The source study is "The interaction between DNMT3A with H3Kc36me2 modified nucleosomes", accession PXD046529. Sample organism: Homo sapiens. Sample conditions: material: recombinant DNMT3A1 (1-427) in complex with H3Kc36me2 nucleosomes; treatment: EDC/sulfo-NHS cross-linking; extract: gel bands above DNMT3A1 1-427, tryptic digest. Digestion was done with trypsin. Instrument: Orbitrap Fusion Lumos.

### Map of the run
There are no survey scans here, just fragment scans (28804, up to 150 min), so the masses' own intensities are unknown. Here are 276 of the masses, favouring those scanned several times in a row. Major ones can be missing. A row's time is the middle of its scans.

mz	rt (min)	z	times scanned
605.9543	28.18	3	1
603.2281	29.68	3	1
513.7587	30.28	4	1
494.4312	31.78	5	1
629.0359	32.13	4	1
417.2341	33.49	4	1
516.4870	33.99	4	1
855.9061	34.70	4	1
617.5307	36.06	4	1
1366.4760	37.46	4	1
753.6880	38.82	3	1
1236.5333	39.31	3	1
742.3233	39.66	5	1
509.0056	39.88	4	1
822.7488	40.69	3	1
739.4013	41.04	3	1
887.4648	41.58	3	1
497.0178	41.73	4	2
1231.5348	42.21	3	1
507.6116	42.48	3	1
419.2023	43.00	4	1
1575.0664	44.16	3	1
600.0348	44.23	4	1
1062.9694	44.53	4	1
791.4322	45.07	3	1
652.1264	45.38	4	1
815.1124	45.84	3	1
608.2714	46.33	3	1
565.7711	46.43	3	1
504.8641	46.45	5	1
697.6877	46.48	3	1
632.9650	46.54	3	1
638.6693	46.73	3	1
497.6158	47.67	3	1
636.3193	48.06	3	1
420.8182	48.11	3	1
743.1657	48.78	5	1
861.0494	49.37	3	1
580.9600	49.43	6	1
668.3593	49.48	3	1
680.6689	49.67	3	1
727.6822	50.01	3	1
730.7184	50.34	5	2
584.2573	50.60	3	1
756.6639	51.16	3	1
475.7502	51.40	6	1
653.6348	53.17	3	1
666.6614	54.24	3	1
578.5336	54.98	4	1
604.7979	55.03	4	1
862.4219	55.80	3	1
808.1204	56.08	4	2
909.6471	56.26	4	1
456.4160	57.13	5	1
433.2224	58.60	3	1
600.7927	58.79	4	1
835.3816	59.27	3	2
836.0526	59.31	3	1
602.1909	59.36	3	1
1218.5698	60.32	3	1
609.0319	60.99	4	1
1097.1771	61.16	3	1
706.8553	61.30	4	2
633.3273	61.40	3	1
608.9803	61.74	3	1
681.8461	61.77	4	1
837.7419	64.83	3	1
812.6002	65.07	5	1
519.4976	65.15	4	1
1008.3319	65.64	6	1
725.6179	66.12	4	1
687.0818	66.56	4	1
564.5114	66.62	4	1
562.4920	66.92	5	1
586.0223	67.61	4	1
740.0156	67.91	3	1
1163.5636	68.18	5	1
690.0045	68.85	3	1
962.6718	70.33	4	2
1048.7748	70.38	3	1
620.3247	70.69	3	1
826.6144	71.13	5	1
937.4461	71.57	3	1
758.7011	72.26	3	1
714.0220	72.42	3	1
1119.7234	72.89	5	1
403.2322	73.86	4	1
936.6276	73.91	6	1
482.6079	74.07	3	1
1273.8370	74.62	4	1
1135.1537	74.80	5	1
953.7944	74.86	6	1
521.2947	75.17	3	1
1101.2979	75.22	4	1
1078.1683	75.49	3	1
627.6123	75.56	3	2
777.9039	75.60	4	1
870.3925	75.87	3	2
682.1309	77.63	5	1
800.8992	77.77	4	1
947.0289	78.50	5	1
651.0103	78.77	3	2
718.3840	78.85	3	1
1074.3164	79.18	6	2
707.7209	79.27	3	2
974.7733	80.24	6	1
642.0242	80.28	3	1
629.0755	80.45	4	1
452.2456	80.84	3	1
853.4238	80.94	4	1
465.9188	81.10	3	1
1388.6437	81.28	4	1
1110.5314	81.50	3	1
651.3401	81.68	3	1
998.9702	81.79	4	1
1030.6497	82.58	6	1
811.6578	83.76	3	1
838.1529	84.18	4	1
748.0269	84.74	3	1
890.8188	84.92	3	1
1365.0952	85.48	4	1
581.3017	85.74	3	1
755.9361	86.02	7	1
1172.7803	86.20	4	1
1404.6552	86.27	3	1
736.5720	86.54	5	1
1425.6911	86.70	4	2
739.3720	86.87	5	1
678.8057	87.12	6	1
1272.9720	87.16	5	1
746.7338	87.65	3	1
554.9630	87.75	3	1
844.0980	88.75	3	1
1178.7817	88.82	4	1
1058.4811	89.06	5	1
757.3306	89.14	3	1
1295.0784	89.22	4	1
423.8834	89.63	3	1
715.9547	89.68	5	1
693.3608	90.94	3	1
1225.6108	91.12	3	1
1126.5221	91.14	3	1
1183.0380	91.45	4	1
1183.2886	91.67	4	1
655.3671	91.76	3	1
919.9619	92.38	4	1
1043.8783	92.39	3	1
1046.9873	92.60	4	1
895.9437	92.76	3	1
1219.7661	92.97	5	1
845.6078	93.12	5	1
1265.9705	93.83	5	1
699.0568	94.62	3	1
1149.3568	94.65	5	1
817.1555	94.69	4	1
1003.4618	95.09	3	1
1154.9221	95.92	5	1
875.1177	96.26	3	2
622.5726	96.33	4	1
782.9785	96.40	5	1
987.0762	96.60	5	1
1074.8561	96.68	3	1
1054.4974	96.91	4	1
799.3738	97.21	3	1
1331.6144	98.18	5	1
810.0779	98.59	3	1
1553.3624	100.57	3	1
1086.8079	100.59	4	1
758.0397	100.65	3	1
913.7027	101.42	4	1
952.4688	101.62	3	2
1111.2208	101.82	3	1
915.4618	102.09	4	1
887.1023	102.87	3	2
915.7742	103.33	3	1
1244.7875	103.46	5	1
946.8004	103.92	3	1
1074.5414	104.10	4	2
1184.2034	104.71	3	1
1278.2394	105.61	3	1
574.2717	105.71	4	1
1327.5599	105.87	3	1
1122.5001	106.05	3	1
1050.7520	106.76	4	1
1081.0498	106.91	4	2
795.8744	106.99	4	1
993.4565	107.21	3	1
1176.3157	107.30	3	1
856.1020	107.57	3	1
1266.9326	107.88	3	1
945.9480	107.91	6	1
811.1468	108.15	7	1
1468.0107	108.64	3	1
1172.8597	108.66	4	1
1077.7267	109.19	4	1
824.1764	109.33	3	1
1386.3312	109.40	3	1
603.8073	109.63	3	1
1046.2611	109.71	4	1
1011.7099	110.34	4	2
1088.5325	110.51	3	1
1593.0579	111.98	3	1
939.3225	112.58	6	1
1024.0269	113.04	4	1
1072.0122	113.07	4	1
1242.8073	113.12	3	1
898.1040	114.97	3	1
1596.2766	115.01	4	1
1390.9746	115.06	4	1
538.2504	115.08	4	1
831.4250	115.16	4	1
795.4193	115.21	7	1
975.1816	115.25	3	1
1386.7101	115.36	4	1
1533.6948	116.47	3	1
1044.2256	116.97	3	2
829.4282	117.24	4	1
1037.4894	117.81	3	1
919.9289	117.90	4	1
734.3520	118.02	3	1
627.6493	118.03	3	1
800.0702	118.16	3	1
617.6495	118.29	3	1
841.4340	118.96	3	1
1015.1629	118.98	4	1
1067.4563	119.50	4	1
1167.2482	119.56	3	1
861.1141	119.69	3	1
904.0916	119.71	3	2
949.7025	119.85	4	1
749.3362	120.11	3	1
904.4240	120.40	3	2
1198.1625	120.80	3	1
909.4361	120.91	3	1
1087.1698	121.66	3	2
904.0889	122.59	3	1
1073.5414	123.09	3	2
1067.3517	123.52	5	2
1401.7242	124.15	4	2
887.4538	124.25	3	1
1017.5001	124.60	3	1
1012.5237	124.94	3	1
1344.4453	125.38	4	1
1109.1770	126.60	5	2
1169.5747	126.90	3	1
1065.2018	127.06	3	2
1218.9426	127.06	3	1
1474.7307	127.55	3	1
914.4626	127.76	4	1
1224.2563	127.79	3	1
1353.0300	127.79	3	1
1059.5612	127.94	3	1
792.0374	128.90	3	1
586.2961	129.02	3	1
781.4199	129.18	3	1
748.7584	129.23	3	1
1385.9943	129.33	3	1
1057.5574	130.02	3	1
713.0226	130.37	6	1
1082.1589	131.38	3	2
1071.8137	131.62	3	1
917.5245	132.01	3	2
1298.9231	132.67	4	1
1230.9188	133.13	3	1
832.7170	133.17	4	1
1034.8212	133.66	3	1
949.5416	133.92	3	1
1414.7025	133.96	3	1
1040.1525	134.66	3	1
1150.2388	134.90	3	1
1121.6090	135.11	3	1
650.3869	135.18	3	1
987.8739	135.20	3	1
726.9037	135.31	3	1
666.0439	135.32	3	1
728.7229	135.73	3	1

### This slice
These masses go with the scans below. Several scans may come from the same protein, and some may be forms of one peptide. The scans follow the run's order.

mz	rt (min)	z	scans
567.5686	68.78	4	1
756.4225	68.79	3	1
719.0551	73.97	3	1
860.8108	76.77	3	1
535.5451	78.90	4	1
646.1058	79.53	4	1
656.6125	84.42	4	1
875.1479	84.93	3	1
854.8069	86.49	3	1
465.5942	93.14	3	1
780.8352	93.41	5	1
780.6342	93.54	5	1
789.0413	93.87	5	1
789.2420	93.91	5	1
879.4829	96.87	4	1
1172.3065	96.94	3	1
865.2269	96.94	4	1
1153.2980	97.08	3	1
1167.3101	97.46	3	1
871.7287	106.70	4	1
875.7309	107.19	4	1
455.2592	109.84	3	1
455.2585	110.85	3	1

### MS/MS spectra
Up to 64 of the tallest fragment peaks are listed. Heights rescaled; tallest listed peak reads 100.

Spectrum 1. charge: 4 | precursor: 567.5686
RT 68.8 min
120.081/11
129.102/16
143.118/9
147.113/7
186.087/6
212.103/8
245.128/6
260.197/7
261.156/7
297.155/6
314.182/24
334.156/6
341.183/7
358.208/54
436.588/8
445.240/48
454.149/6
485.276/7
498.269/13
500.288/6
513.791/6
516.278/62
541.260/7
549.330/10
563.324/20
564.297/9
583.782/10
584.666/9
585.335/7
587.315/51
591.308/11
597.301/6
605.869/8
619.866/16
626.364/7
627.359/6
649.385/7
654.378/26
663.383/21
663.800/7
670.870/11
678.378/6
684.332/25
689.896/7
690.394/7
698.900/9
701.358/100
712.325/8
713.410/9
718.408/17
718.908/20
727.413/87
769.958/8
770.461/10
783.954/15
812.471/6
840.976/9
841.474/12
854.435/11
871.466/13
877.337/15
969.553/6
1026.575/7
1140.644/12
Suggested sequence: KGQPSKPFVGVLSAGINAASPNK
Estimated probability: 99%
Close rivals: n/a
Ions assigned: 120.081 is imm. F, 129.102 is y1-H2O, 147.113 is y1, 186.087 is internal GQ, 212.103 is internal PN, 245.128 is internal PF, 261.156 is y2, 297.155 is b3-NH3, 314.182 is b3, 341.183 is y3-NH3, 358.208 is y3, 445.240 is y4, 485.276 is b9(2+), 498.269 is b5, 500.288 is internal PFVGV, 513.791 is b10(2+), 516.278 is y5, 563.324 is b11(2+), 584.666 is b18(3+), 587.315 is y6, 619.866 is b12(2+), 626.364 is b6, 654.378 is b13-H2O(2+), 663.383 is b13(2+), 684.332 is y7-NH3, 689.896 is b14-H2O(2+), 690.394 is b14-NH3(2+), 698.900 is b14(2+), 701.358 is y7, 718.408 is b15-H2O(2+), 718.908 is b15-H2O(2+) iso1, 727.413 is b15(2+), 783.954 is b16(2+), 840.976 is b17(2+), 841.474 is b17(2+) iso1, 854.435 is y9-NH3, 871.466 is y9, 969.553 is b9, 1026.575 is b10

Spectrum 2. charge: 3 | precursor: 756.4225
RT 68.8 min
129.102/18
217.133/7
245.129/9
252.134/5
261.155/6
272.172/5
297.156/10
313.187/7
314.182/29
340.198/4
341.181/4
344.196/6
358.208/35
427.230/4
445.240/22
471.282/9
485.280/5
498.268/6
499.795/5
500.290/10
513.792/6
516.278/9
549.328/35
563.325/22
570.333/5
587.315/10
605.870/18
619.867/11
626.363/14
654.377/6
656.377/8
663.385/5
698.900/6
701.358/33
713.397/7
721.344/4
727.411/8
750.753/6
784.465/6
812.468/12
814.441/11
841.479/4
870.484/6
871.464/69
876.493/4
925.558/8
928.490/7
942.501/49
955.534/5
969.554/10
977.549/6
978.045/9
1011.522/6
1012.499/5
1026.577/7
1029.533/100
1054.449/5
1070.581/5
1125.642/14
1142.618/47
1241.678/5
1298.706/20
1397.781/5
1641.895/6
The same neutral mass as scan 1, in a different charge state and at about the same time. Recurring here: that scan's b15(2+), y2, y3, y4, y5, y6, y7 and y9.
Suggested sequence: KGQPSKPFVGVLSAGINAASPNK
Estimated probability: 99%
Close rivals: n/a
Ions assigned: 129.102 is y1-H2O, 217.133 is internal PF-CO, 245.129 is internal PF, 261.155 is y2, 297.156 is b3-NH3, 313.187 is internal PSK, 314.182 is b3, 340.198 is y3-H2O, 341.181 is y3-NH3, 344.196 is internal PFV, 358.208 is y3, 427.230 is y4-H2O, 445.240 is y4, 485.280 is b9(2+), 498.268 is b5, 500.290 is internal PFVGV, 513.792 is b10(2+), 516.278 is y5, 563.325 is b11(2+), 587.315 is y6, 619.867 is b12(2+), 626.363 is b6, 654.377 is b13-H2O(2+), 656.377 is internal PSKPFV, 663.385 is b13(2+), 698.900 is b14(2+), 701.358 is y7, 727.411 is b15(2+), 750.753 is precursor-NH3(3+), 814.441 is y8, 870.484 is b8, 871.464 is y9, 876.493 is b18(2+), 942.501 is y10, 955.534 is b20(2+), 969.554 is b9, 977.549 is y20(2+), 978.045 is y20(2+) iso1, 1011.522 is y11-H2O, 1012.499 is y11-NH3, 1026.577 is b10, 1029.533 is y11, 1125.642 is b11, 1142.618 is y12, 1241.678 is y13, 1298.706 is y14, 1397.781 is y15, 1641.895 is y17

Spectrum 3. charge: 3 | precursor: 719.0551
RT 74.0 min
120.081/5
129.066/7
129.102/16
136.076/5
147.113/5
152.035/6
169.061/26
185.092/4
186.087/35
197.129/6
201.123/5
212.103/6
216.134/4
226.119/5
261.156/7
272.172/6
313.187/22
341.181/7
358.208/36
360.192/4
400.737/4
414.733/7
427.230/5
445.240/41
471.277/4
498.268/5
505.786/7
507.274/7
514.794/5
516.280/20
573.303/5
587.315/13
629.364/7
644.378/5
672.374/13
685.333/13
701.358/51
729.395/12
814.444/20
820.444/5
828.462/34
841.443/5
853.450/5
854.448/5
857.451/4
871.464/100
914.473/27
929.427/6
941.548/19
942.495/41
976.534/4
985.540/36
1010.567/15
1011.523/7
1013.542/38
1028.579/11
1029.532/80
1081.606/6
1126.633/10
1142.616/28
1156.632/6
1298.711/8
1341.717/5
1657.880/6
Compared with scan 1, this peptide measures about 112.10 Da lighter. The peaks in common include scan 1's y1, y2, y3, y4, y5, y6, y7 and y9. Moved by the same mass, divided by the ion's charge: scan 1's b9 to 857.451 (b8 here), b10 to 914.473 (b9 here), b11(2+) to 507.274 (b10(2+) here).
Suggested sequence: GQPSKP[Oxidation]FVGVLSAGINAASPNK
Estimated probability: 60%
Close rivals: GQP[Oxidation]SKPFVGVLSAGINAASPNK (15%)
The doubt is over which residue is modified.
Ions assigned (top candidate): 120.081 is imm. F, 129.066 is internal AG, 129.102 is y1-H2O, 147.113 is y1, 169.061 is b2-NH3, 185.092 is internal PS, 186.087 is b2, 201.123 is internal LS, 212.103 is internal PN, 216.134 is internal SK, 226.119 is internal QP, 261.156 is y2, 313.187 is internal PSK, 341.181 is y3-NH3, 358.208 is y3, 360.192 is internal P[Oxidation]FV, 427.230 is y4-H2O, 445.240 is y4, 498.268 is b5, 507.274 is b10(2+), 516.280 is y5, 573.303 is internal PSKP[Oxidation]F, 587.315 is y6, 629.364 is internal P[Oxidation]FVGVL, 672.374 is internal PSKP[Oxidation]FV, 701.358 is y7, 814.444 is y8, 820.444 is b17(2+), 853.450 is y9-H2O, 854.448 is y9-H2O iso1, 857.451 is b8, 871.464 is y9, 914.473 is b9, 942.495 is y10, 976.534 is y20-H2O(2+), 985.540 is y20(2+), 1011.523 is y11-H2O, 1013.542 is b10, 1029.532 is y11, 1126.633 is b11, 1142.616 is y12, 1298.711 is y14, 1341.717 is b14, 1657.880 is y17

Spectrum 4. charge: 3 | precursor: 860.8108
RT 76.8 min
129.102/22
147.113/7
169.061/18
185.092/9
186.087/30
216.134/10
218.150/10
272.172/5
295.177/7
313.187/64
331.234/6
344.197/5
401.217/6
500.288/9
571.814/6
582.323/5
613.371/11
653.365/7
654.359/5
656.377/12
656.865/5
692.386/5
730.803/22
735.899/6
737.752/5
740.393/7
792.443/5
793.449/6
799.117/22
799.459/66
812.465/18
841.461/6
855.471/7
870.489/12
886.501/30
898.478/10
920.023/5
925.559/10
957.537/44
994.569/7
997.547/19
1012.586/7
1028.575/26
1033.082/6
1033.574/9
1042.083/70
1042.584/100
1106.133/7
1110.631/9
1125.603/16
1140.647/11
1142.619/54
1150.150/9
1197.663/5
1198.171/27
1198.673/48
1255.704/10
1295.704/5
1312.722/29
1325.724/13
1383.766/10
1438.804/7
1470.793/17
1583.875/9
Suggested sequence: GQPSKPFVGVLSAGINAASPNKELAK
Estimated probability: 99%
Close rivals: n/a
Ions assigned: 129.102 is y1-H2O, 147.113 is y1, 169.061 is b2-NH3, 185.092 is internal PS, 186.087 is b2, 216.134 is internal SK, 218.150 is y2, 295.177 is internal PSK-H2O, 313.187 is internal PSK, 331.234 is y3, 344.197 is internal PFV, 401.217 is internal PFVG, 500.288 is internal PFVGV, 571.814 is y11(2+), 582.323 is internal PNKEL, 613.371 is internal PFVGVL, 653.365 is internal PNKELA, 654.359 is b14-H2O(2+), 656.377 is internal PSKPFV, 656.865 is y13(2+), 692.386 is y14(2+), 735.899 is y15(2+), 792.443 is y16(2+), 799.117 is y24(3+), 841.461 is b8, 870.489 is y18(2+), 886.501 is y8, 898.478 is b9, 920.023 is y19(2+), 957.537 is y9, 997.547 is b10, 1028.575 is y10, 1033.082 is y21-H2O(2+), 1033.574 is y21-NH3(2+), 1042.083 is y21(2+), 1042.584 is y21(2+) iso1, 1106.133 is y22(2+), 1110.631 is b11, 1125.603 is b23(2+), 1140.647 is y23-H2O(2+), 1142.619 is y11, 1197.663 is b12, 1198.171 is y24(2+), 1198.673 is y24(2+) iso1, 1255.704 is y12, 1295.704 is y13-NH3, 1312.722 is y13, 1325.724 is b14, 1383.766 is y14, 1438.804 is b15, 1470.793 is y15, 1583.875 is y16

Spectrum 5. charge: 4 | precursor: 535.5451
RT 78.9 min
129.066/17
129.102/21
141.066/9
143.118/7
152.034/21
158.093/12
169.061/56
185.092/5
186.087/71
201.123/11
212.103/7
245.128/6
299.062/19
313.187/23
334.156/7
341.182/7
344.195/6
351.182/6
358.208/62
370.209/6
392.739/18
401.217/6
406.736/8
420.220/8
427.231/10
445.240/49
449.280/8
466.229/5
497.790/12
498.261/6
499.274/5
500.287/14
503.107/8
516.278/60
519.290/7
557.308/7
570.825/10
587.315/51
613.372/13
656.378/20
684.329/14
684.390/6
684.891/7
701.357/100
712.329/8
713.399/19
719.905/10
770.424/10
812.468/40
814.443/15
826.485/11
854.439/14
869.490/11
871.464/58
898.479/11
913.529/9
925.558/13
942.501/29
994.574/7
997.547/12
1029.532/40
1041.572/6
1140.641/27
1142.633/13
Against scan 1, this peptide measures about 128.09 Da lighter. The peaks in common include that scan's y3, y4, y5, y6, y7 and y9. Moved by the same mass, divided by the ion's charge: scan 1's b3 to 186.087 (b2 here), b10 to 898.479 (b9 here), b11(2+) to 499.274 (b10(2+) here), b16(2+) to 719.905 (b15(2+) here).
Suggested sequence: GQPSKPFVGVLSAGINAASPNK
Estimated probability: 99%
Close rivals: n/a
Ions assigned: 129.066 is internal AG, 129.102 is y1-H2O, 158.093 is a2, 169.061 is b2-NH3, 185.092 is internal PS, 186.087 is b2, 201.123 is internal LS, 212.103 is internal PN, 245.128 is internal PF, 313.187 is internal PSK, 341.182 is y3-NH3, 344.195 is internal PFV, 351.182 is y7(2+), 358.208 is y3, 370.209 is internal INAA, 401.217 is internal PFVG, 427.231 is y4-H2O, 445.240 is y4, 499.274 is b10(2+), 500.287 is internal PFVGV, 516.278 is y5, 557.308 is internal PSKPF, 587.315 is y6, 613.372 is internal PFVGVL, 656.378 is internal PSKPFV, 684.329 is y7-NH3, 701.357 is y7, 719.905 is b15(2+), 814.443 is y8, 854.439 is y9-NH3, 871.464 is y9, 898.479 is b9, 942.501 is y10, 997.547 is b10, 1029.532 is y11, 1041.572 is y21(2+)

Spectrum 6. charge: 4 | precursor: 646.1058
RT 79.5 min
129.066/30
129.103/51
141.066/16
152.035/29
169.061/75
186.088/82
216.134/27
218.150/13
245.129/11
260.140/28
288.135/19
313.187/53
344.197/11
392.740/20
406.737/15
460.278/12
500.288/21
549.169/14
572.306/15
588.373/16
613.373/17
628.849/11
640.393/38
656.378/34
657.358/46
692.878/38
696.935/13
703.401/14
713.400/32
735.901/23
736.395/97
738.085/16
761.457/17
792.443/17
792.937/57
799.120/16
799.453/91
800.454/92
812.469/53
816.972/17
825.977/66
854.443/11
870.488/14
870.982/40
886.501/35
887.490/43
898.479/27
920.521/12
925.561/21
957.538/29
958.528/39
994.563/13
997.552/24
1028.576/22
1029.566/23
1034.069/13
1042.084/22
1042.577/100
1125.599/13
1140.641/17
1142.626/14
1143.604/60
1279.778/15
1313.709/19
Relative to scan 4, this peptide measures about 0.98 Da heavier. Recurring here: that scan's b2, b9, b10 and y2. Moved by the same mass, divided by the ion's charge: scan 4's y8 to 887.490, y9 to 958.528, y10 to 1029.566, y11 to 1143.604, y11(2+) to 572.306.
Suggested sequence: GQPSKPFVGVLSAGINAASPN[Deamidated]KELAK
Estimated probability: 98%
Close rivals: n/a
Ions assigned: 129.066 is internal AG, 129.103 is y1-H2O, 169.061 is b2-NH3, 186.088 is b2, 216.134 is internal SK, 218.150 is y2, 245.129 is internal PF, 313.187 is internal PSK, 344.197 is internal PFV, 460.278 is y4, 500.288 is internal PFVGV, 572.306 is y11(2+), 588.373 is y5, 613.373 is internal PFVGVL, 628.849 is y12(2+), 656.378 is internal PSKPFV, 657.358 is y13(2+), 692.878 is y14(2+), 703.401 is y6, 736.395 is y15(2+), 738.085 is y22(3+), 792.937 is y16(2+), 799.453 is y24(3+), 800.454 is y7, 870.488 is a9, 870.982 is y18(2+), 887.490 is y8, 898.479 is b9, 920.521 is y19(2+), 958.528 is y9, 997.552 is b10, 1029.566 is y10, 1034.069 is y21-NH3(2+), 1042.577 is y21(2+), 1125.599 is y11-H2O, 1143.604 is y11, 1313.709 is y13

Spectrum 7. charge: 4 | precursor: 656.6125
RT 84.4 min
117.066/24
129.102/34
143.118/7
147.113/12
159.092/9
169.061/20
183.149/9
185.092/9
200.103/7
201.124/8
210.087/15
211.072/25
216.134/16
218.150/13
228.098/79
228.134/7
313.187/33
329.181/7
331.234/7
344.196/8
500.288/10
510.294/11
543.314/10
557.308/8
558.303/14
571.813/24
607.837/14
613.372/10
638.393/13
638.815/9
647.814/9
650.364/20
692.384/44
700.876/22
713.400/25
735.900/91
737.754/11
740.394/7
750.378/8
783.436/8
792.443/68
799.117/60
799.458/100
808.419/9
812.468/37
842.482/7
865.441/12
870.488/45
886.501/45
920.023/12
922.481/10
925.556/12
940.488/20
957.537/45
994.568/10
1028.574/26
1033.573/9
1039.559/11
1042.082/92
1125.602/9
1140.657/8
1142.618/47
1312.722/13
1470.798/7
Suggested sequence: [Acetyl]-GQPSKPFVGVLSAGINAASPNKELAK as its M+1 isotope
Estimated probability: 90%
Close rivals: GQPSK[Acetyl]PFVGVLSAGINAASPNKELAK as its M+1 isotope (10%)
The doubt is over which residue is modified.
Ions assigned (top candidate): 129.102 is y1-H2O, 147.113 is y1, 185.092 is internal PS, 200.103 is a2, 201.124 is y2-NH3, 210.087 is b2-H2O, 211.072 is b2-NH3, 216.134 is internal SK, 218.150 is y2, 228.098 is b2, 228.134 is internal IN, 313.187 is internal PSK, 329.181 is internal LSAG, 331.234 is y3, 344.196 is internal PFV, 500.288 is internal PFVGV, 557.308 is internal PSKPF, 571.813 is y11(2+), 613.372 is internal PFVGVL, 692.384 is y14(2+), 735.900 is y15(2+), 737.754 is y22(3+), 783.436 is y16-H2O(2+), 792.443 is y16(2+), 799.117 is y24(3+), 799.458 is y24(3+) iso1, 870.488 is y18(2+), 886.501 is y8, 920.023 is y19(2+), 922.481 is b9-H2O, 940.488 is b9, 957.537 is y9, 1028.574 is y10, 1033.573 is y21-NH3(2+), 1039.559 is b10, 1042.082 is y21(2+), 1142.618 is y11, 1312.722 is y13, 1470.798 is y15

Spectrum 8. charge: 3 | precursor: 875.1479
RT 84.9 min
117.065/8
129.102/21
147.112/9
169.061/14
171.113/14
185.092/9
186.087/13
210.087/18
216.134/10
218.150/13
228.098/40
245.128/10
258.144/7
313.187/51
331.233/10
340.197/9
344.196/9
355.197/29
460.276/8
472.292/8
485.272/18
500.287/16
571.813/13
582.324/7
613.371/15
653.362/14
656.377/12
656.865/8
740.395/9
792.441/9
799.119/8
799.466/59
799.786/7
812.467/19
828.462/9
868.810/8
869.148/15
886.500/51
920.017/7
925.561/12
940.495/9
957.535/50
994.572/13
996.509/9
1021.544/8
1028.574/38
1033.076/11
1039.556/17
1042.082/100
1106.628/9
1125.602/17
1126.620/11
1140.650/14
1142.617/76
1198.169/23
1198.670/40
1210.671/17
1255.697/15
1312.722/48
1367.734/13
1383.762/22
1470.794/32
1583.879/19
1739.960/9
Suggested sequence: [Acetyl]-GQPSKPFVGVLSAGINAASPNKELAK as its M+1 isotope
Estimated probability: 70%
Close rivals: GQPSK[Acetyl]PFVGVLSAGINAASPNKELAK as its M+1 isotope (30%)
The doubt is over which residue is modified.
Ions assigned (top candidate): 129.102 is y1-H2O, 147.112 is y1, 171.113 is internal GI, 185.092 is internal PS, 186.087 is internal NA, 210.087 is b2-H2O, 216.134 is internal SK, 218.150 is y2, 228.098 is b2, 245.128 is internal PF, 258.144 is internal KE, 313.187 is internal PSK, 331.233 is y3, 340.197 is internal PNK, 344.196 is internal PFV, 460.276 is y4, 472.292 is internal KPFV, 485.272 is internal NKEL, 500.287 is internal PFVGV, 571.813 is y11(2+), 582.324 is internal PNKEL, 613.371 is internal PFVGVL, 653.362 is internal PNKELA, 656.377 is internal PSKPFV, 656.865 is y13(2+), 792.441 is y16(2+), 799.119 is y24(3+), 799.466 is y7, 868.810 is precursor-H2O(3+), 869.148 is precursor-H2O(3+) iso1, 886.500 is y8, 920.017 is y19(2+), 940.495 is b9, 957.535 is y9, 1021.544 is b10-H2O, 1028.574 is y10, 1033.076 is y21-H2O(2+), 1039.556 is b10, 1042.082 is y21(2+), 1142.617 is y11, 1198.169 is y24(2+), 1198.670 is y24(2+) iso1, 1255.697 is y12, 1312.722 is y13, 1367.734 is b14, 1383.762 is y14, 1470.794 is y15, 1583.879 is y16, 1739.960 is y18

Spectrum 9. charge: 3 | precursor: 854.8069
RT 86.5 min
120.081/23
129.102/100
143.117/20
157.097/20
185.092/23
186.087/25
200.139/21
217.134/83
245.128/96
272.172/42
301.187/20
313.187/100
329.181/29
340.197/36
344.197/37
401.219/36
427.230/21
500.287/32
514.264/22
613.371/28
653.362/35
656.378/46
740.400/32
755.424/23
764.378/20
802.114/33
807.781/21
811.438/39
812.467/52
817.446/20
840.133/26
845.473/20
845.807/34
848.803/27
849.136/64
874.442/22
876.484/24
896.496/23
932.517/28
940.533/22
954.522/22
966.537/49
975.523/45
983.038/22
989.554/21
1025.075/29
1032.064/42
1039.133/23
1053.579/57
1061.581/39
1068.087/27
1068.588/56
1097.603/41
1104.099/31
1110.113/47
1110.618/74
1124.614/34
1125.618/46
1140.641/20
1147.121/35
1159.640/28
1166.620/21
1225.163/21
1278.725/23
Suggested sequence: no confident match

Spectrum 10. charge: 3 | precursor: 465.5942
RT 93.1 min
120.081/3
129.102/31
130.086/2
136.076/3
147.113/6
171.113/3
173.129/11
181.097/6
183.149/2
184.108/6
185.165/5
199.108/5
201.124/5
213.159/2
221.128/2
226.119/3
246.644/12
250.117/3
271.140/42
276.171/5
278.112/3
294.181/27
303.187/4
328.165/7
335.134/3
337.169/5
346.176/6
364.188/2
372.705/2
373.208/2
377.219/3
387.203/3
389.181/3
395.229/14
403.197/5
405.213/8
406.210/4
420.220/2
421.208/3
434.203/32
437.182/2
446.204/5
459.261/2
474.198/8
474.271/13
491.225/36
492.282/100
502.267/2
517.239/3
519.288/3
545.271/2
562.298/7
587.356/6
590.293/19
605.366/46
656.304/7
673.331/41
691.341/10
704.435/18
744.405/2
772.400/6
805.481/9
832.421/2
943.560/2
Suggested sequence: [Carbamidomethyl]-VNYGVTVLPTFK
Estimated probability: 75%
Close rivals: n/a
Ions assigned: 120.081 is imm. F, 129.102 is a1, 130.086 is y1-NH3, 136.076 is imm. Y, 147.113 is y1, 171.113 is internal PT-CO, 173.129 is internal VT-CO, 181.097 is internal PT-H2O, 185.165 is internal VL-CO, 199.108 is internal PT, 201.124 is internal VT, 213.159 is internal VL, 246.644 is y4(2+), 250.117 is internal NY-CO, 271.140 is b2, 276.171 is y2-H2O, 278.112 is internal NY, 294.181 is y2, 303.187 is y5(2+), 328.165 is internal PTF-H2O, 335.134 is internal NYG, 346.176 is internal PTF, 377.219 is y3-H2O, 395.229 is y3, 406.210 is a3, 421.208 is internal YGVT, 434.203 is b3, 459.261 is internal LPTF, 474.198 is b4-NH3, 474.271 is y4-H2O, 491.225 is b4, 492.282 is y4, 562.298 is a5, 587.356 is y5-H2O, 590.293 is b5, 605.366 is y5, 673.331 is b6-H2O, 691.341 is b6, 704.435 is y6, 772.400 is b7-H2O, 805.481 is y7, 943.560 is y9-H2O

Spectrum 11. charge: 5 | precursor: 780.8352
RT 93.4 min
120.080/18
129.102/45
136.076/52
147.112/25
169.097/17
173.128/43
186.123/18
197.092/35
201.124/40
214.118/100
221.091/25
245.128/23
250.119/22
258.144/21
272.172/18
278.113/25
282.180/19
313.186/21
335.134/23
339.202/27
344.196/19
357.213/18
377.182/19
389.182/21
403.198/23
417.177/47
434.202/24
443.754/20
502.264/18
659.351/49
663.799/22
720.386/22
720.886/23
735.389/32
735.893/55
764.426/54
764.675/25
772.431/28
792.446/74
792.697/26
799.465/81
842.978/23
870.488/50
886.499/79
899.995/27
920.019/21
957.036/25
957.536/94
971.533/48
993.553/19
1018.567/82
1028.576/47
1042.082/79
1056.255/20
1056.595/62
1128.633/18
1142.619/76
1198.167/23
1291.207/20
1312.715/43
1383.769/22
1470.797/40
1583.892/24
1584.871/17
Suggested sequence: VNYGVTVLPTFKGQPSKPFVGVLSAGINAASPNKELAK as its M+1 isotope
Estimated probability: 98%
Close rivals: n/a
Ions assigned: 120.080 is imm. F, 129.102 is y1-H2O, 136.076 is imm. Y, 147.112 is y1, 186.123 is a2, 197.092 is b2-NH3, 201.124 is y2-NH3, 214.118 is b2, 221.091 is internal YG, 245.128 is internal PF, 250.119 is internal NY-CO, 258.144 is internal KE, 278.113 is internal NY, 313.186 is internal PSK, 335.134 is internal NYG, 344.196 is internal PFV, 357.213 is internal GVTV, 377.182 is b3, 417.177 is b4-NH3, 434.202 is b4, 443.754 is y8(2+), 659.351 is internal PTFKGQ, 735.893 is y15(2+), 792.446 is y16(2+), 799.465 is y7, 870.488 is y18(2+), 886.499 is y8, 899.995 is b17-H2O(2+), 920.019 is y19(2+), 957.536 is y9, 993.553 is y20(2+), 1018.567 is y30(3+), 1028.576 is y10, 1042.082 is y21(2+), 1056.255 is y31(3+), 1056.595 is y31(3+) iso1, 1142.619 is y11, 1198.167 is y24(2+), 1312.715 is y13, 1383.769 is y14, 1470.797 is y15, 1583.892 is y16

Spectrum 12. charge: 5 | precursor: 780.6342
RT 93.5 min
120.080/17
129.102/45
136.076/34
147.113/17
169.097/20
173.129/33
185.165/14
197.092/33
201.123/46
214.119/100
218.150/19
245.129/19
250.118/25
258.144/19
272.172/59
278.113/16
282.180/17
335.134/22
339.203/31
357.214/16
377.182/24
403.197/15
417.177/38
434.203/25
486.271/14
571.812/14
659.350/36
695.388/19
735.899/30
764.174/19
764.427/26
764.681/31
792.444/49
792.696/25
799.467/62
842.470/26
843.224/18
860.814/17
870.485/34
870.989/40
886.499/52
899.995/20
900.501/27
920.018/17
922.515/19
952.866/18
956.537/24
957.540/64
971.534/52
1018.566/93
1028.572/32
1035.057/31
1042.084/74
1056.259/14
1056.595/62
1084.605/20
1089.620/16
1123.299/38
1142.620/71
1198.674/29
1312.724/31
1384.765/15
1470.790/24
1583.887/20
Relative to scan 4, this peptide measures about 1318.72 Da heavier. Recurring here: that scan's y13, y15, y15(2+), y16, y16(2+), y18(2+), y19(2+) and y21(2+).
Suggested sequence: VNYGVTVLPTFKGQPSKPFVGVLSAGINAASPNKELAK
Estimated probability: 99%
Close rivals: n/a
Ions assigned: 120.080 is imm. F, 129.102 is y1-H2O, 136.076 is imm. Y, 147.113 is y1, 197.092 is b2-NH3, 201.123 is y2-NH3, 214.119 is b2, 218.150 is y2, 245.129 is internal PF, 250.118 is internal NY-CO, 258.144 is internal KE, 278.113 is internal NY, 335.134 is internal NYG, 357.214 is internal GVTV, 377.182 is b3, 417.177 is b4-NH3, 434.203 is b4, 571.812 is y11(2+), 659.350 is internal PTFKGQ, 735.899 is y15(2+), 792.444 is y16(2+), 799.467 is y7, 860.814 is y26(3+), 870.485 is y18(2+), 870.989 is y18(2+) iso1, 886.499 is y8, 899.995 is b17-H2O(2+), 900.501 is b17-H2O(2+) iso1, 920.018 is y19(2+), 957.540 is y9, 1018.566 is y30(3+), 1028.572 is y10, 1042.084 is y21(2+), 1056.259 is y31(3+), 1142.620 is y11, 1312.724 is y13, 1470.790 is y15, 1583.887 is y16

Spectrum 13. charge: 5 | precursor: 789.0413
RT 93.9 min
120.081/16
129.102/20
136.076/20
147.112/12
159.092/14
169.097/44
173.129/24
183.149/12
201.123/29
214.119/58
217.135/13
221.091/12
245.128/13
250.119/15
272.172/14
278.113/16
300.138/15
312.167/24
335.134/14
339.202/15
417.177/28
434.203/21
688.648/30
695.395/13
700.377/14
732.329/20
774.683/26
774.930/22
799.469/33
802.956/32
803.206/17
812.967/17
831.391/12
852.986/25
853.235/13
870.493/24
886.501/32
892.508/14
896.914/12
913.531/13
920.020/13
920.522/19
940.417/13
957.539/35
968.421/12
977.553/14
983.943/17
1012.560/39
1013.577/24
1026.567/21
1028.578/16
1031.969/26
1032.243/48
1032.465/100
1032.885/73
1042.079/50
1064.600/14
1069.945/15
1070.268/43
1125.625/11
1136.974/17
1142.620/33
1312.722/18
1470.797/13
Suggested sequence: VNYGVTVLPTFKGQPSK[Trimethyl]PFVGVLSAGINAASPNKELAK
Estimated probability: 20%
Close rivals: VNYGVTVLPTFK[Trimethyl]GQPSKPFVGVLSAGINAASPNKELAK (20%)
The doubt is over which residue is modified.
Ions assigned (top candidate): 120.081 is imm. F, 129.102 is y1-H2O, 136.076 is imm. Y, 147.112 is y1, 201.123 is y2-NH3, 214.119 is b2, 335.134 is internal NYG, 417.177 is b4-NH3, 434.203 is b4, 799.469 is y7, 870.493 is y18(2+), 886.501 is y8, 920.020 is y19(2+), 920.522 is y19(2+) iso1, 957.539 is y9, 1026.567 is b10-H2O, 1028.578 is y10, 1042.079 is y21(2+), 1070.268 is y31(3+), 1136.974 is y33(3+), 1142.620 is y11, 1312.722 is y13, 1470.797 is y15

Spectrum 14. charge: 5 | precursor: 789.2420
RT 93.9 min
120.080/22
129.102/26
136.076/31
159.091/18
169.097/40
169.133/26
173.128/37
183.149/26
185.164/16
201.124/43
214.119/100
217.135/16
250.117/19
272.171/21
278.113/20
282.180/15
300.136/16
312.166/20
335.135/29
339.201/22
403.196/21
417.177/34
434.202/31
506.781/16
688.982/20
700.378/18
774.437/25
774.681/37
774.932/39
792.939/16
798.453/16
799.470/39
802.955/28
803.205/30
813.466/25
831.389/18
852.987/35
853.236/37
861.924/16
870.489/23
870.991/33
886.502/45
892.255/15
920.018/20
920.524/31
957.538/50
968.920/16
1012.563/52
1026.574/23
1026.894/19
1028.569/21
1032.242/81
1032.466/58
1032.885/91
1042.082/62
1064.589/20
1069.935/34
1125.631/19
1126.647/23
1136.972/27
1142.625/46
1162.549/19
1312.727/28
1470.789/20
Suggested sequence: VNYGVTVLPTFK[Acetyl]GQPSKPFVGVLSAGINAASPNKELAK as its M+1 isotope
Estimated probability: 45%
Close rivals: VNYGVTVLPTFKGQPSK[Acetyl]PFVGVLSAGINAASPNKELAK as its M+1 isotope (40%)
The doubt is over which residue is modified.
Ions assigned (top candidate): 120.080 is imm. F, 129.102 is y1-H2O, 136.076 is imm. Y, 201.124 is y2-NH3, 214.119 is b2, 335.135 is internal NYG, 417.177 is b4-NH3, 434.202 is b4, 799.470 is y7, 870.489 is y18(2+), 870.991 is y18(2+) iso1, 886.502 is y8, 920.018 is y19(2+), 920.524 is y19(2+) iso1, 957.538 is y9, 1026.574 is b10-H2O, 1028.569 is y10, 1042.082 is y21(2+), 1136.972 is y33(3+), 1142.625 is y11, 1312.727 is y13, 1470.789 is y15

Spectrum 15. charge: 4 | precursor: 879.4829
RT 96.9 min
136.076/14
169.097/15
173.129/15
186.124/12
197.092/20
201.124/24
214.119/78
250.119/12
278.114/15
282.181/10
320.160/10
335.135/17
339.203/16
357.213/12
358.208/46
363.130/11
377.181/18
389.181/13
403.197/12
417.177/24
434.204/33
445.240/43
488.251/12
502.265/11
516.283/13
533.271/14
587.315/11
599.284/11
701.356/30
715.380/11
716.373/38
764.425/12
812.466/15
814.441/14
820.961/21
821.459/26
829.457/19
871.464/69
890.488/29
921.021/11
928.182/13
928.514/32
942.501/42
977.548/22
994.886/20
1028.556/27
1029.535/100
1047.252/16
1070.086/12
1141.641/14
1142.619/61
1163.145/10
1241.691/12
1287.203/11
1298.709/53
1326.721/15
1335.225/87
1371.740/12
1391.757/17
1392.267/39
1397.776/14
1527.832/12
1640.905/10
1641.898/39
Relative to scan 12, the neutral mass is about 384.23 Da lighter. The peaks in common include that scan's b2, b3 and b4. Shifted by that mass, divided by the ion's charge: that scan's y30(3+) to 890.488 (y26(3+) here), y31(3+) to 928.182 (y27(3+) here).
Suggested sequence: VNYGVTVLPTFK[Carbamidomethyl]GQPSKPFVGVLSAGINAASPNK
Estimated probability: 70%
Close rivals: n/a
Ions assigned: 136.076 is imm. Y, 173.129 is internal VT-CO, 186.124 is a2, 197.092 is b2-NH3, 201.124 is internal VT, 214.119 is b2, 250.119 is internal NY-CO, 278.114 is internal NY, 320.160 is internal YGV, 335.135 is internal NYG, 357.213 is internal GVTV, 358.208 is y3, 377.181 is b3, 417.177 is b4-NH3, 434.204 is b4, 445.240 is y4, 516.283 is y5, 533.271 is b5, 587.315 is y6, 701.356 is y7, 715.380 is b7-H2O, 716.373 is internal PTFK[Carbamidomethyl]GQ, 814.441 is y8, 821.459 is y17(2+), 829.457 is b23(3+), 871.464 is y9, 890.488 is y26(3+), 928.182 is y27(3+), 928.514 is b17-H2O(2+), 942.501 is y10, 977.548 is y20(2+), 994.886 is y29(3+), 1029.535 is y11, 1070.086 is y22(2+), 1142.619 is y12, 1241.691 is y13, 1287.203 is b24(2+), 1298.709 is y14, 1326.721 is y26-NH3(2+), 1335.225 is y26(2+), 1391.757 is y27(2+), 1392.267 is y27(2+) iso1, 1397.776 is y15, 1527.832 is y16-NH3, 1641.898 is y17

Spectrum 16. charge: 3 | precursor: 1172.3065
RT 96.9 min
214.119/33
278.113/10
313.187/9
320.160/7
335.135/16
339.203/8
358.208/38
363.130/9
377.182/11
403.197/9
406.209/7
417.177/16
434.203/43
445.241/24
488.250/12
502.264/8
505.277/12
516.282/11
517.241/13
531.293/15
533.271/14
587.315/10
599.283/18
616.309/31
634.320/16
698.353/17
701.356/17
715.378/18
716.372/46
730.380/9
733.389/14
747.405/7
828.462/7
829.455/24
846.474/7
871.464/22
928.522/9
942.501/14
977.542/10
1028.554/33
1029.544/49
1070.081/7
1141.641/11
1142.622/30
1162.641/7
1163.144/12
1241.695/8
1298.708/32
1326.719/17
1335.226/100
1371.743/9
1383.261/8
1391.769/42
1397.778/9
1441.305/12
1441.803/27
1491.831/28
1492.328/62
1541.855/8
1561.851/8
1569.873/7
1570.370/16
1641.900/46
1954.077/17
Against scan 12, this peptide measures about 384.24 Da lighter. Recurring here: scan 12's b2, b3 and b4.
Suggested sequence: VNYGVTVLPTFK[Carbamidomethyl]GQPSKPFVGVLSAGINAASPNK
Estimated probability: 75%
Close rivals: n/a
Ions assigned: 214.119 is b2, 278.113 is internal NY, 313.187 is internal PSK, 320.160 is internal YGV, 335.135 is internal NYG, 358.208 is y3, 377.182 is b3, 406.209 is a4, 417.177 is b4-NH3, 434.203 is b4, 445.241 is y4, 505.277 is a5, 516.282 is y5, 531.293 is internal PTFK[Carbamidomethyl], 533.271 is b5, 587.315 is y6, 616.309 is b6-H2O, 634.320 is b6, 701.356 is y7, 715.378 is b7-H2O, 716.372 is internal PTFK[Carbamidomethyl]GQ, 733.389 is b7, 828.462 is b8-H2O, 846.474 is b8, 871.464 is y9, 942.501 is y10, 977.542 is y20(2+), 1070.081 is y22(2+), 1142.622 is y12, 1162.641 is y23(2+), 1163.144 is y23(2+) iso1, 1241.695 is y13, 1298.708 is y14, 1326.719 is y26-NH3(2+), 1335.226 is y26(2+), 1383.261 is y27-NH3(2+), 1391.769 is y27(2+), 1397.778 is y15, 1441.305 is y28(2+), 1441.803 is y28(2+) iso1, 1491.831 is y29(2+), 1492.328 is y29(2+) iso1, 1561.851 is b14, 1569.873 is y31(2+), 1570.370 is y31(2+) iso1, 1641.900 is y17, 1954.077 is y20

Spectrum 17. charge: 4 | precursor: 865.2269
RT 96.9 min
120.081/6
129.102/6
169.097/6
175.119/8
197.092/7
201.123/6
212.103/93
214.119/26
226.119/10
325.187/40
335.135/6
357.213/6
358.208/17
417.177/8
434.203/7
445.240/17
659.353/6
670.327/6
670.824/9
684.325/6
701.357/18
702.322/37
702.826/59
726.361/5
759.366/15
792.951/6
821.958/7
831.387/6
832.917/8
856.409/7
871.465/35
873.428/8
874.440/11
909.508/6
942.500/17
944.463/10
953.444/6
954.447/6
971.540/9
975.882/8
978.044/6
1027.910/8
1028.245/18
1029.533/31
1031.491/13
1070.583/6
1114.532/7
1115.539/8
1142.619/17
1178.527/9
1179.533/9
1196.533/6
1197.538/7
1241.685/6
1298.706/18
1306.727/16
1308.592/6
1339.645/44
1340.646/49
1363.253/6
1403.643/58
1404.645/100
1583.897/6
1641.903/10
Relative to scan 12, this peptide measures about 441.26 Da lighter. The peaks in common include scan 12's b2 and b4. Moved by the same mass: that scan's y7 to 358.208 (y3 here), y8 to 445.240 (y4 here), y11 to 701.357 (y7 here), y13 to 871.465 (y9 here), y15 to 1029.533 (y11 here).
Suggested sequence: VNYGVTVLPTFKGQPSKPFVGVLSAGINAASPNK
Estimated probability: 90%
Close rivals: n/a
Ions assigned: 120.081 is imm. F, 129.102 is y1-H2O, 197.092 is b2-NH3, 214.119 is b2, 335.135 is internal NYG, 357.213 is internal GVTV, 358.208 is y3, 417.177 is b4-NH3, 434.203 is b4, 445.240 is y4, 659.353 is internal PTFKGQ, 684.325 is y7-NH3, 701.357 is y7, 871.465 is y9, 942.500 is y10, 975.882 is y29(3+), 1027.910 is y31(3+), 1028.245 is y31(3+) iso1, 1029.533 is y11, 1142.619 is y12, 1241.685 is y13, 1298.706 is y14, 1363.253 is y27(2+), 1641.903 is y17

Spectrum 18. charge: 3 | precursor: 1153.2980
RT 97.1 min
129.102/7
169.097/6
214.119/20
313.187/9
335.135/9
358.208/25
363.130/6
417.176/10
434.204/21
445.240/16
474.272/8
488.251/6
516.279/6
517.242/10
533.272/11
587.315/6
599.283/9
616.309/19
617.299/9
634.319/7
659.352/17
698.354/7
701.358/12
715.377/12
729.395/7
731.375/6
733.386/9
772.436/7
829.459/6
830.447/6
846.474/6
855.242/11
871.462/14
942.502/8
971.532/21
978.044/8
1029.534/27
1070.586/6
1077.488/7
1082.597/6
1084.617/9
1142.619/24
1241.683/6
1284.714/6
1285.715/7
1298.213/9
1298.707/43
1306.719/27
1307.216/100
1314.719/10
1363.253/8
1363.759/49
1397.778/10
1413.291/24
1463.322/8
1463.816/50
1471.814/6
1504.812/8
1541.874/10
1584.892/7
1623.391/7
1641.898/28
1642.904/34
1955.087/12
The same neutral mass as scan 17, in a different charge state and at about the same time. Recurring here: scan 17's y9, y10, y11, y12, y13, y14, y17 and y27(2+).
Suggested sequence: VNYGVTVLPTFKGQPSKPFVGVLSAGINAASPNK
Estimated probability: 99%
Close rivals: n/a
Ions assigned: 129.102 is y1-H2O, 214.119 is b2, 313.187 is internal PSK, 335.135 is internal NYG, 358.208 is y3, 417.176 is b4-NH3, 434.204 is b4, 445.240 is y4, 474.272 is internal PTFK, 516.279 is y5, 533.272 is b5, 587.315 is y6, 616.309 is b6-H2O, 617.299 is b6-NH3, 634.319 is b6, 659.352 is internal PTFKGQ, 701.358 is y7, 715.377 is b7-H2O, 733.386 is b7, 846.474 is b8, 871.462 is y9, 942.502 is y10, 1029.534 is y11, 1142.619 is y12, 1241.683 is y13, 1285.715 is b25-NH3(2+), 1298.213 is y26-NH3(2+), 1298.707 is y14, 1306.719 is y26(2+), 1363.253 is y27(2+), 1397.778 is y15, 1463.322 is y29(2+), 1471.814 is b29(2+), 1504.812 is b14, 1641.898 is y17, 1642.904 is y17 iso1

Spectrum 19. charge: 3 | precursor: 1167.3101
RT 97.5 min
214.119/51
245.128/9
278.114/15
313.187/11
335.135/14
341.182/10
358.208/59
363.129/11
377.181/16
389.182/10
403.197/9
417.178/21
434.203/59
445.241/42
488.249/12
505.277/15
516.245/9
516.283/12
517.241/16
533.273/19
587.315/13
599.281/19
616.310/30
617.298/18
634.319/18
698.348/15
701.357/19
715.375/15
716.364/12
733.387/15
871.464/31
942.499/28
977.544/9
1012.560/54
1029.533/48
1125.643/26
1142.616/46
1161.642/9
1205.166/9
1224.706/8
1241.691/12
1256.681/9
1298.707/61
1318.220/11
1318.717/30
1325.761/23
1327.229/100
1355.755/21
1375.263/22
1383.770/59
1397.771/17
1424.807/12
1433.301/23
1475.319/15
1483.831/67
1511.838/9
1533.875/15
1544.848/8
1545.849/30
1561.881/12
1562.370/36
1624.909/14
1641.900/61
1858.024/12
Relative to scan 17, this peptide measures about 42.03 Da heavier. The peaks in common include that scan's y7, y9, y10, y11, y12, y13, y14 and y17.
Suggested sequence: VNYGVTVLPTFK[Trimethyl]GQPSKPFVGVLSAGINAASPNK
Estimated probability: 75%
Close rivals: VNYGVTVLPTFKGQPSK[Trimethyl]PFVGVLSAGINAASPNK (5%)
The doubt is over which residue is modified.
Ions assigned (top candidate): 214.119 is b2, 245.128 is internal PF, 278.114 is internal NY, 313.187 is internal PSK, 335.135 is internal NYG, 341.182 is y3-NH3, 358.208 is y3, 377.181 is b3, 417.178 is b4-NH3, 434.203 is b4, 445.241 is y4, 505.277 is a5, 516.245 is b5-NH3, 516.283 is y5, 533.273 is b5, 587.315 is y6, 616.310 is b6-H2O, 617.298 is b6-NH3, 634.319 is b6, 701.357 is y7, 715.375 is b7-H2O, 716.364 is b7-NH3, 733.387 is b7, 871.464 is y9, 942.499 is y10, 977.544 is y20(2+), 1029.533 is y11, 1142.616 is y12, 1161.642 is precursor-NH3(3+), 1241.691 is y13, 1298.707 is y14, 1375.263 is y27-H2O(2+), 1397.771 is y15, 1424.807 is y28-H2O(2+), 1483.831 is b29-H2O(2+), 1533.875 is y30(2+), 1544.848 is y16, 1562.370 is y31(2+), 1641.900 is y17

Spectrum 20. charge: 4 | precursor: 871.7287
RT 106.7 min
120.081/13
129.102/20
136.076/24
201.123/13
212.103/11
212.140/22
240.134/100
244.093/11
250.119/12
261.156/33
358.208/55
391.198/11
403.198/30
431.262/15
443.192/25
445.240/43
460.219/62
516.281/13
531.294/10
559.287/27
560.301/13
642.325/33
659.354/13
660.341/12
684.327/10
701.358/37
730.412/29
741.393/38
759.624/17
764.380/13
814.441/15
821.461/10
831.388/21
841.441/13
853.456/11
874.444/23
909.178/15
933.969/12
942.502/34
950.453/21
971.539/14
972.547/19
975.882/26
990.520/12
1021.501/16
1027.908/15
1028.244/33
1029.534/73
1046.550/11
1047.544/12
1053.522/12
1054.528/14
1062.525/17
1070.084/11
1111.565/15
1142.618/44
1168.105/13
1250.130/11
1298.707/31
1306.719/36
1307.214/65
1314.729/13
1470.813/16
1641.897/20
Against scan 17, this peptide measures about 26.01 Da heavier. Recurring here: that scan's y7, y10, y11, y12, y14, y17, y29(3+) and y31(3+). Moved by the same mass: scan 17's b4 to 460.219.
Suggested sequence: [Delta:H(2)C(2)]-VNYGVTVLPTFKGQPSKPFVGVLSAGINAASPNK
Estimated probability: 90%
Close rivals: n/a
Ions assigned: 120.081 is imm. F, 129.102 is y1-H2O, 136.076 is imm. Y, 201.123 is internal VT, 212.103 is internal PN, 212.140 is a2, 240.134 is b2, 261.156 is y2, 358.208 is y3, 403.198 is b3, 443.192 is b4-NH3, 445.240 is y4, 460.219 is b4, 516.281 is y5, 531.294 is a5, 559.287 is b5, 642.325 is b6-H2O, 659.354 is internal PTFKGQ, 660.341 is b6, 684.327 is y7-NH3, 701.358 is y7, 741.393 is b7-H2O, 814.441 is y8, 853.456 is y9-H2O, 909.178 is y27(3+), 942.502 is y10, 975.882 is y29(3+), 1027.908 is y31(3+), 1028.244 is y31(3+) iso1, 1029.534 is y11, 1070.084 is y22(2+), 1142.618 is y12, 1298.707 is y14, 1306.719 is y26(2+), 1307.214 is b25(2+), 1641.897 is y17

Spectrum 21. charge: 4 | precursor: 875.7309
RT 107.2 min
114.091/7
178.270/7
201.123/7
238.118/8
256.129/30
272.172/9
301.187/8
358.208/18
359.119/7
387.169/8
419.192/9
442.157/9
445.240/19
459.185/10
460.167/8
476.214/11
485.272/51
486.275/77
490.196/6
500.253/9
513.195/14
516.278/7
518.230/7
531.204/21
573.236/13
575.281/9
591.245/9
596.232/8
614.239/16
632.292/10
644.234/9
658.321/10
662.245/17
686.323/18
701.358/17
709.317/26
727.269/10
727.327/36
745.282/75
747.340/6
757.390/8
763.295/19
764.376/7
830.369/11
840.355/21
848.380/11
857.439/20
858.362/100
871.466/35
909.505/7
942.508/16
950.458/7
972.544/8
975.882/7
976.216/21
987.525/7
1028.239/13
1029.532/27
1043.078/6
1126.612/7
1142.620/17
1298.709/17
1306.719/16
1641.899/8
Suggested sequence: [Acetyl]-VNYGVTVLPTFKGQPSKPFVGVLSAGINAASPNK
Estimated probability: 40%
Close rivals: n/a
Ions assigned: 114.091 is a1, 238.118 is b2-H2O, 256.129 is b2, 358.208 is y3, 419.192 is b3, 445.240 is y4, 459.185 is b4-NH3, 476.214 is b4, 516.278 is y5, 575.281 is b5, 658.321 is b6-H2O, 701.358 is y7, 757.390 is b7-H2O, 857.439 is b16-NH3(2+), 871.466 is y9, 942.508 is y10, 975.882 is y29(3+), 976.216 is y29(3+) iso1, 1029.532 is y11, 1142.620 is y12, 1298.709 is y14, 1306.719 is y26(2+), 1641.899 is y17

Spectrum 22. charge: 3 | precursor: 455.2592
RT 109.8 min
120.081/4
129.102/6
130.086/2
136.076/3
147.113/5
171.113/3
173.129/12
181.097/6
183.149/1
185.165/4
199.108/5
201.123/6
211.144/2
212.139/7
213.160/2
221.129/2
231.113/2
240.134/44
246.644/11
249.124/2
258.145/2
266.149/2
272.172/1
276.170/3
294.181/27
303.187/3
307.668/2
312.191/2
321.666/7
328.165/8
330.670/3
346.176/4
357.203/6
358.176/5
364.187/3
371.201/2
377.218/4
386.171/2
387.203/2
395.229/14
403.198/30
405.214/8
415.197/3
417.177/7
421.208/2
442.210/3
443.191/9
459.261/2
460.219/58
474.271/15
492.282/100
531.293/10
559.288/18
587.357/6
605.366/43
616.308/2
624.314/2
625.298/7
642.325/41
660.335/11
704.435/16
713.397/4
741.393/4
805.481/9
Relative to scan 20, this peptide measures about 2120.13 Da lighter. The peaks in common include scan 20's b2, b3, b4, b5 and b6.
Suggested sequence: [Delta:H(2)C(2)]-VNYGVTVLPTFK
Estimated probability: 90%
Close rivals: n/a
Ions assigned: 120.081 is imm. F, 129.102 is y1-H2O, 130.086 is y1-NH3, 136.076 is imm. Y, 147.113 is y1, 171.113 is internal PT-CO, 173.129 is internal VT-CO, 181.097 is internal PT-H2O, 183.149 is internal LP-CO, 185.165 is internal VL-CO, 199.108 is internal PT, 201.123 is internal VT, 211.144 is internal LP, 212.139 is a2, 213.160 is internal VL, 221.129 is internal TF-CO, 231.113 is internal TF-H2O, 240.134 is b2, 246.644 is y4(2+), 249.124 is internal TF, 258.145 is internal GVT, 276.170 is y2-H2O, 294.181 is y2, 303.187 is y5(2+), 312.191 is internal LPT, 328.165 is internal PTF-H2O, 346.176 is internal PTF, 377.218 is y3-H2O, 386.171 is b3-NH3, 395.229 is y3, 403.198 is b3, 421.208 is internal YGVT, 442.210 is b4-H2O, 443.191 is b4-NH3, 459.261 is internal LPTF, 460.219 is b4, 474.271 is y4-H2O, 492.282 is y4, 531.293 is a5, 559.288 is b5, 587.357 is y5-H2O, 605.366 is y5, 642.325 is b6-H2O, 660.335 is b6, 704.435 is y6, 741.393 is b7-H2O, 805.481 is y7

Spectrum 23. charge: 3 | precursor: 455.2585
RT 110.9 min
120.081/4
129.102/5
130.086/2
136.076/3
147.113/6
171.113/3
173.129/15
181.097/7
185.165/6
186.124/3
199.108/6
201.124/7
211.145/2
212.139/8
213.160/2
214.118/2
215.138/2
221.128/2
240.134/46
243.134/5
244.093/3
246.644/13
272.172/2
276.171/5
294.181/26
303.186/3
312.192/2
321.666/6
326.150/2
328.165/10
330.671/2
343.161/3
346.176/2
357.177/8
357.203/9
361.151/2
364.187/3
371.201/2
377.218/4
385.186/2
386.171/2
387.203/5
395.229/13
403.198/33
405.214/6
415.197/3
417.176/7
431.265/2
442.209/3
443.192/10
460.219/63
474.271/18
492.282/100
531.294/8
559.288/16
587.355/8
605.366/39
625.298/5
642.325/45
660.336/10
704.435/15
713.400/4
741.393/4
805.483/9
Same precursor as scan 22. Recurring here: scan 22's y2, y3, y4, y4(2+), y5, y5(2+), y6 and y7.
Suggested sequence: [Delta:H(2)C(2)]-VNYGVTVLPTFK
Estimated probability: 90%
Close rivals: n/a
Ions assigned: 120.081 is imm. F, 129.102 is y1-H2O, 130.086 is y1-NH3, 136.076 is imm. Y, 147.113 is y1, 171.113 is internal PT-CO, 173.129 is internal VT-CO, 181.097 is internal PT-H2O, 185.165 is internal VL-CO, 199.108 is internal PT, 201.124 is internal VT, 211.145 is internal LP, 212.139 is a2, 213.160 is internal VL, 240.134 is b2, 246.644 is y4(2+), 276.171 is y2-H2O, 294.181 is y2, 303.186 is y5(2+), 312.192 is internal LPT, 328.165 is internal PTF-H2O, 346.176 is internal PTF, 377.218 is y3-H2O, 385.186 is b3-H2O, 386.171 is b3-NH3, 395.229 is y3, 403.198 is b3, 442.209 is b4-H2O, 443.192 is b4-NH3, 460.219 is b4, 474.271 is y4-H2O, 492.282 is y4, 531.294 is a5, 559.288 is b5, 587.355 is y5-H2O, 605.366 is y5, 642.325 is b6-H2O, 660.336 is b6, 704.435 is y6, 741.393 is b7-H2O, 805.483 is y7

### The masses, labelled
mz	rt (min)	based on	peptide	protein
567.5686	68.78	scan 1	KGQPSKPFVGVLSAGINAASPNK	malE
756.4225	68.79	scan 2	KGQPSKPFVGVLSAGINAASPNK	malE
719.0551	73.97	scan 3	GQPSKP[Oxidation]FVGVLSAGINAASPNK (uncertain)	malE, if the peptide is right
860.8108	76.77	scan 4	GQPSKPFVGVLSAGINAASPNKELAK	malE
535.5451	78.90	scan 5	GQPSKPFVGVLSAGINAASPNK	malE
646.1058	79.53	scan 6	GQPSKPFVGVLSAGINAASPN[Deamidated]KELAK	malE
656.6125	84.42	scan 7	[Acetyl]-GQPSKPFVGVLSAGINAASPNKELAK as its M+1 isotope (site uncertain)	malE
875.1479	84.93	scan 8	[Acetyl]-GQPSKPFVGVLSAGINAASPNKELAK as its M+1 isotope (site uncertain)	malE
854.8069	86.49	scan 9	unlabelled	-
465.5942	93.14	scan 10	[Carbamidomethyl]-VNYGVTVLPTFK (uncertain)	malE, if the peptide is right
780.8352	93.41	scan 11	VNYGVTVLPTFKGQPSKPFVGVLSAGINAASPNKELAK as its M+1 isotope	malE
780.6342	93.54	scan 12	VNYGVTVLPTFKGQPSKPFVGVLSAGINAASPNKELAK	malE
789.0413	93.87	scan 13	VNYGVTVLPTFKGQPSK[Trimethyl]PFVGVLSAGINAASPNKELAK (only a guess)	malE, if the peptide is right
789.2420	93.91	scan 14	VNYGVTVLPTFK[Acetyl]GQPSKPFVGVLSAGINAASPNKELAK as its M+1 isotope (site uncertain)	malE
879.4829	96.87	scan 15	VNYGVTVLPTFK[Carbamidomethyl]GQPSKPFVGVLSAGINAASPNK (uncertain)	malE, if the peptide is right
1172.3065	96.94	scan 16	VNYGVTVLPTFK[Carbamidomethyl]GQPSKPFVGVLSAGINAASPNK (uncertain)	malE, if the peptide is right
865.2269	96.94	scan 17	VNYGVTVLPTFKGQPSKPFVGVLSAGINAASPNK	malE
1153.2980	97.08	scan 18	VNYGVTVLPTFKGQPSKPFVGVLSAGINAASPNK	malE
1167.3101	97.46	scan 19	VNYGVTVLPTFK[Trimethyl]GQPSKPFVGVLSAGINAASPNK (uncertain)	malE, if the peptide is right
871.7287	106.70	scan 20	[Delta:H(2)C(2)]-VNYGVTVLPTFKGQPSKPFVGVLSAGINAASPNK	malE
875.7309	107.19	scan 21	[Acetyl]-VNYGVTVLPTFKGQPSKPFVGVLSAGINAASPNK (only a guess)	malE, if the peptide is right
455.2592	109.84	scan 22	[Delta:H(2)C(2)]-VNYGVTVLPTFK	malE
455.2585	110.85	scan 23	[Delta:H(2)C(2)]-VNYGVTVLPTFK	malE

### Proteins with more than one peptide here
- Scans 1, 2, 4, 5, 6, 7, 8, 11, 12, 14, 17, 18, 20, 22 and 23: 6 peptides of Maltose/maltodextrin-binding periplasmic protein (malE, P0AEX9, Escherichia coli). These scans cover residues 266-303 of its 396 residues. Scans 3, 10, 13, 15, 16, 19 and 21 may belong here too.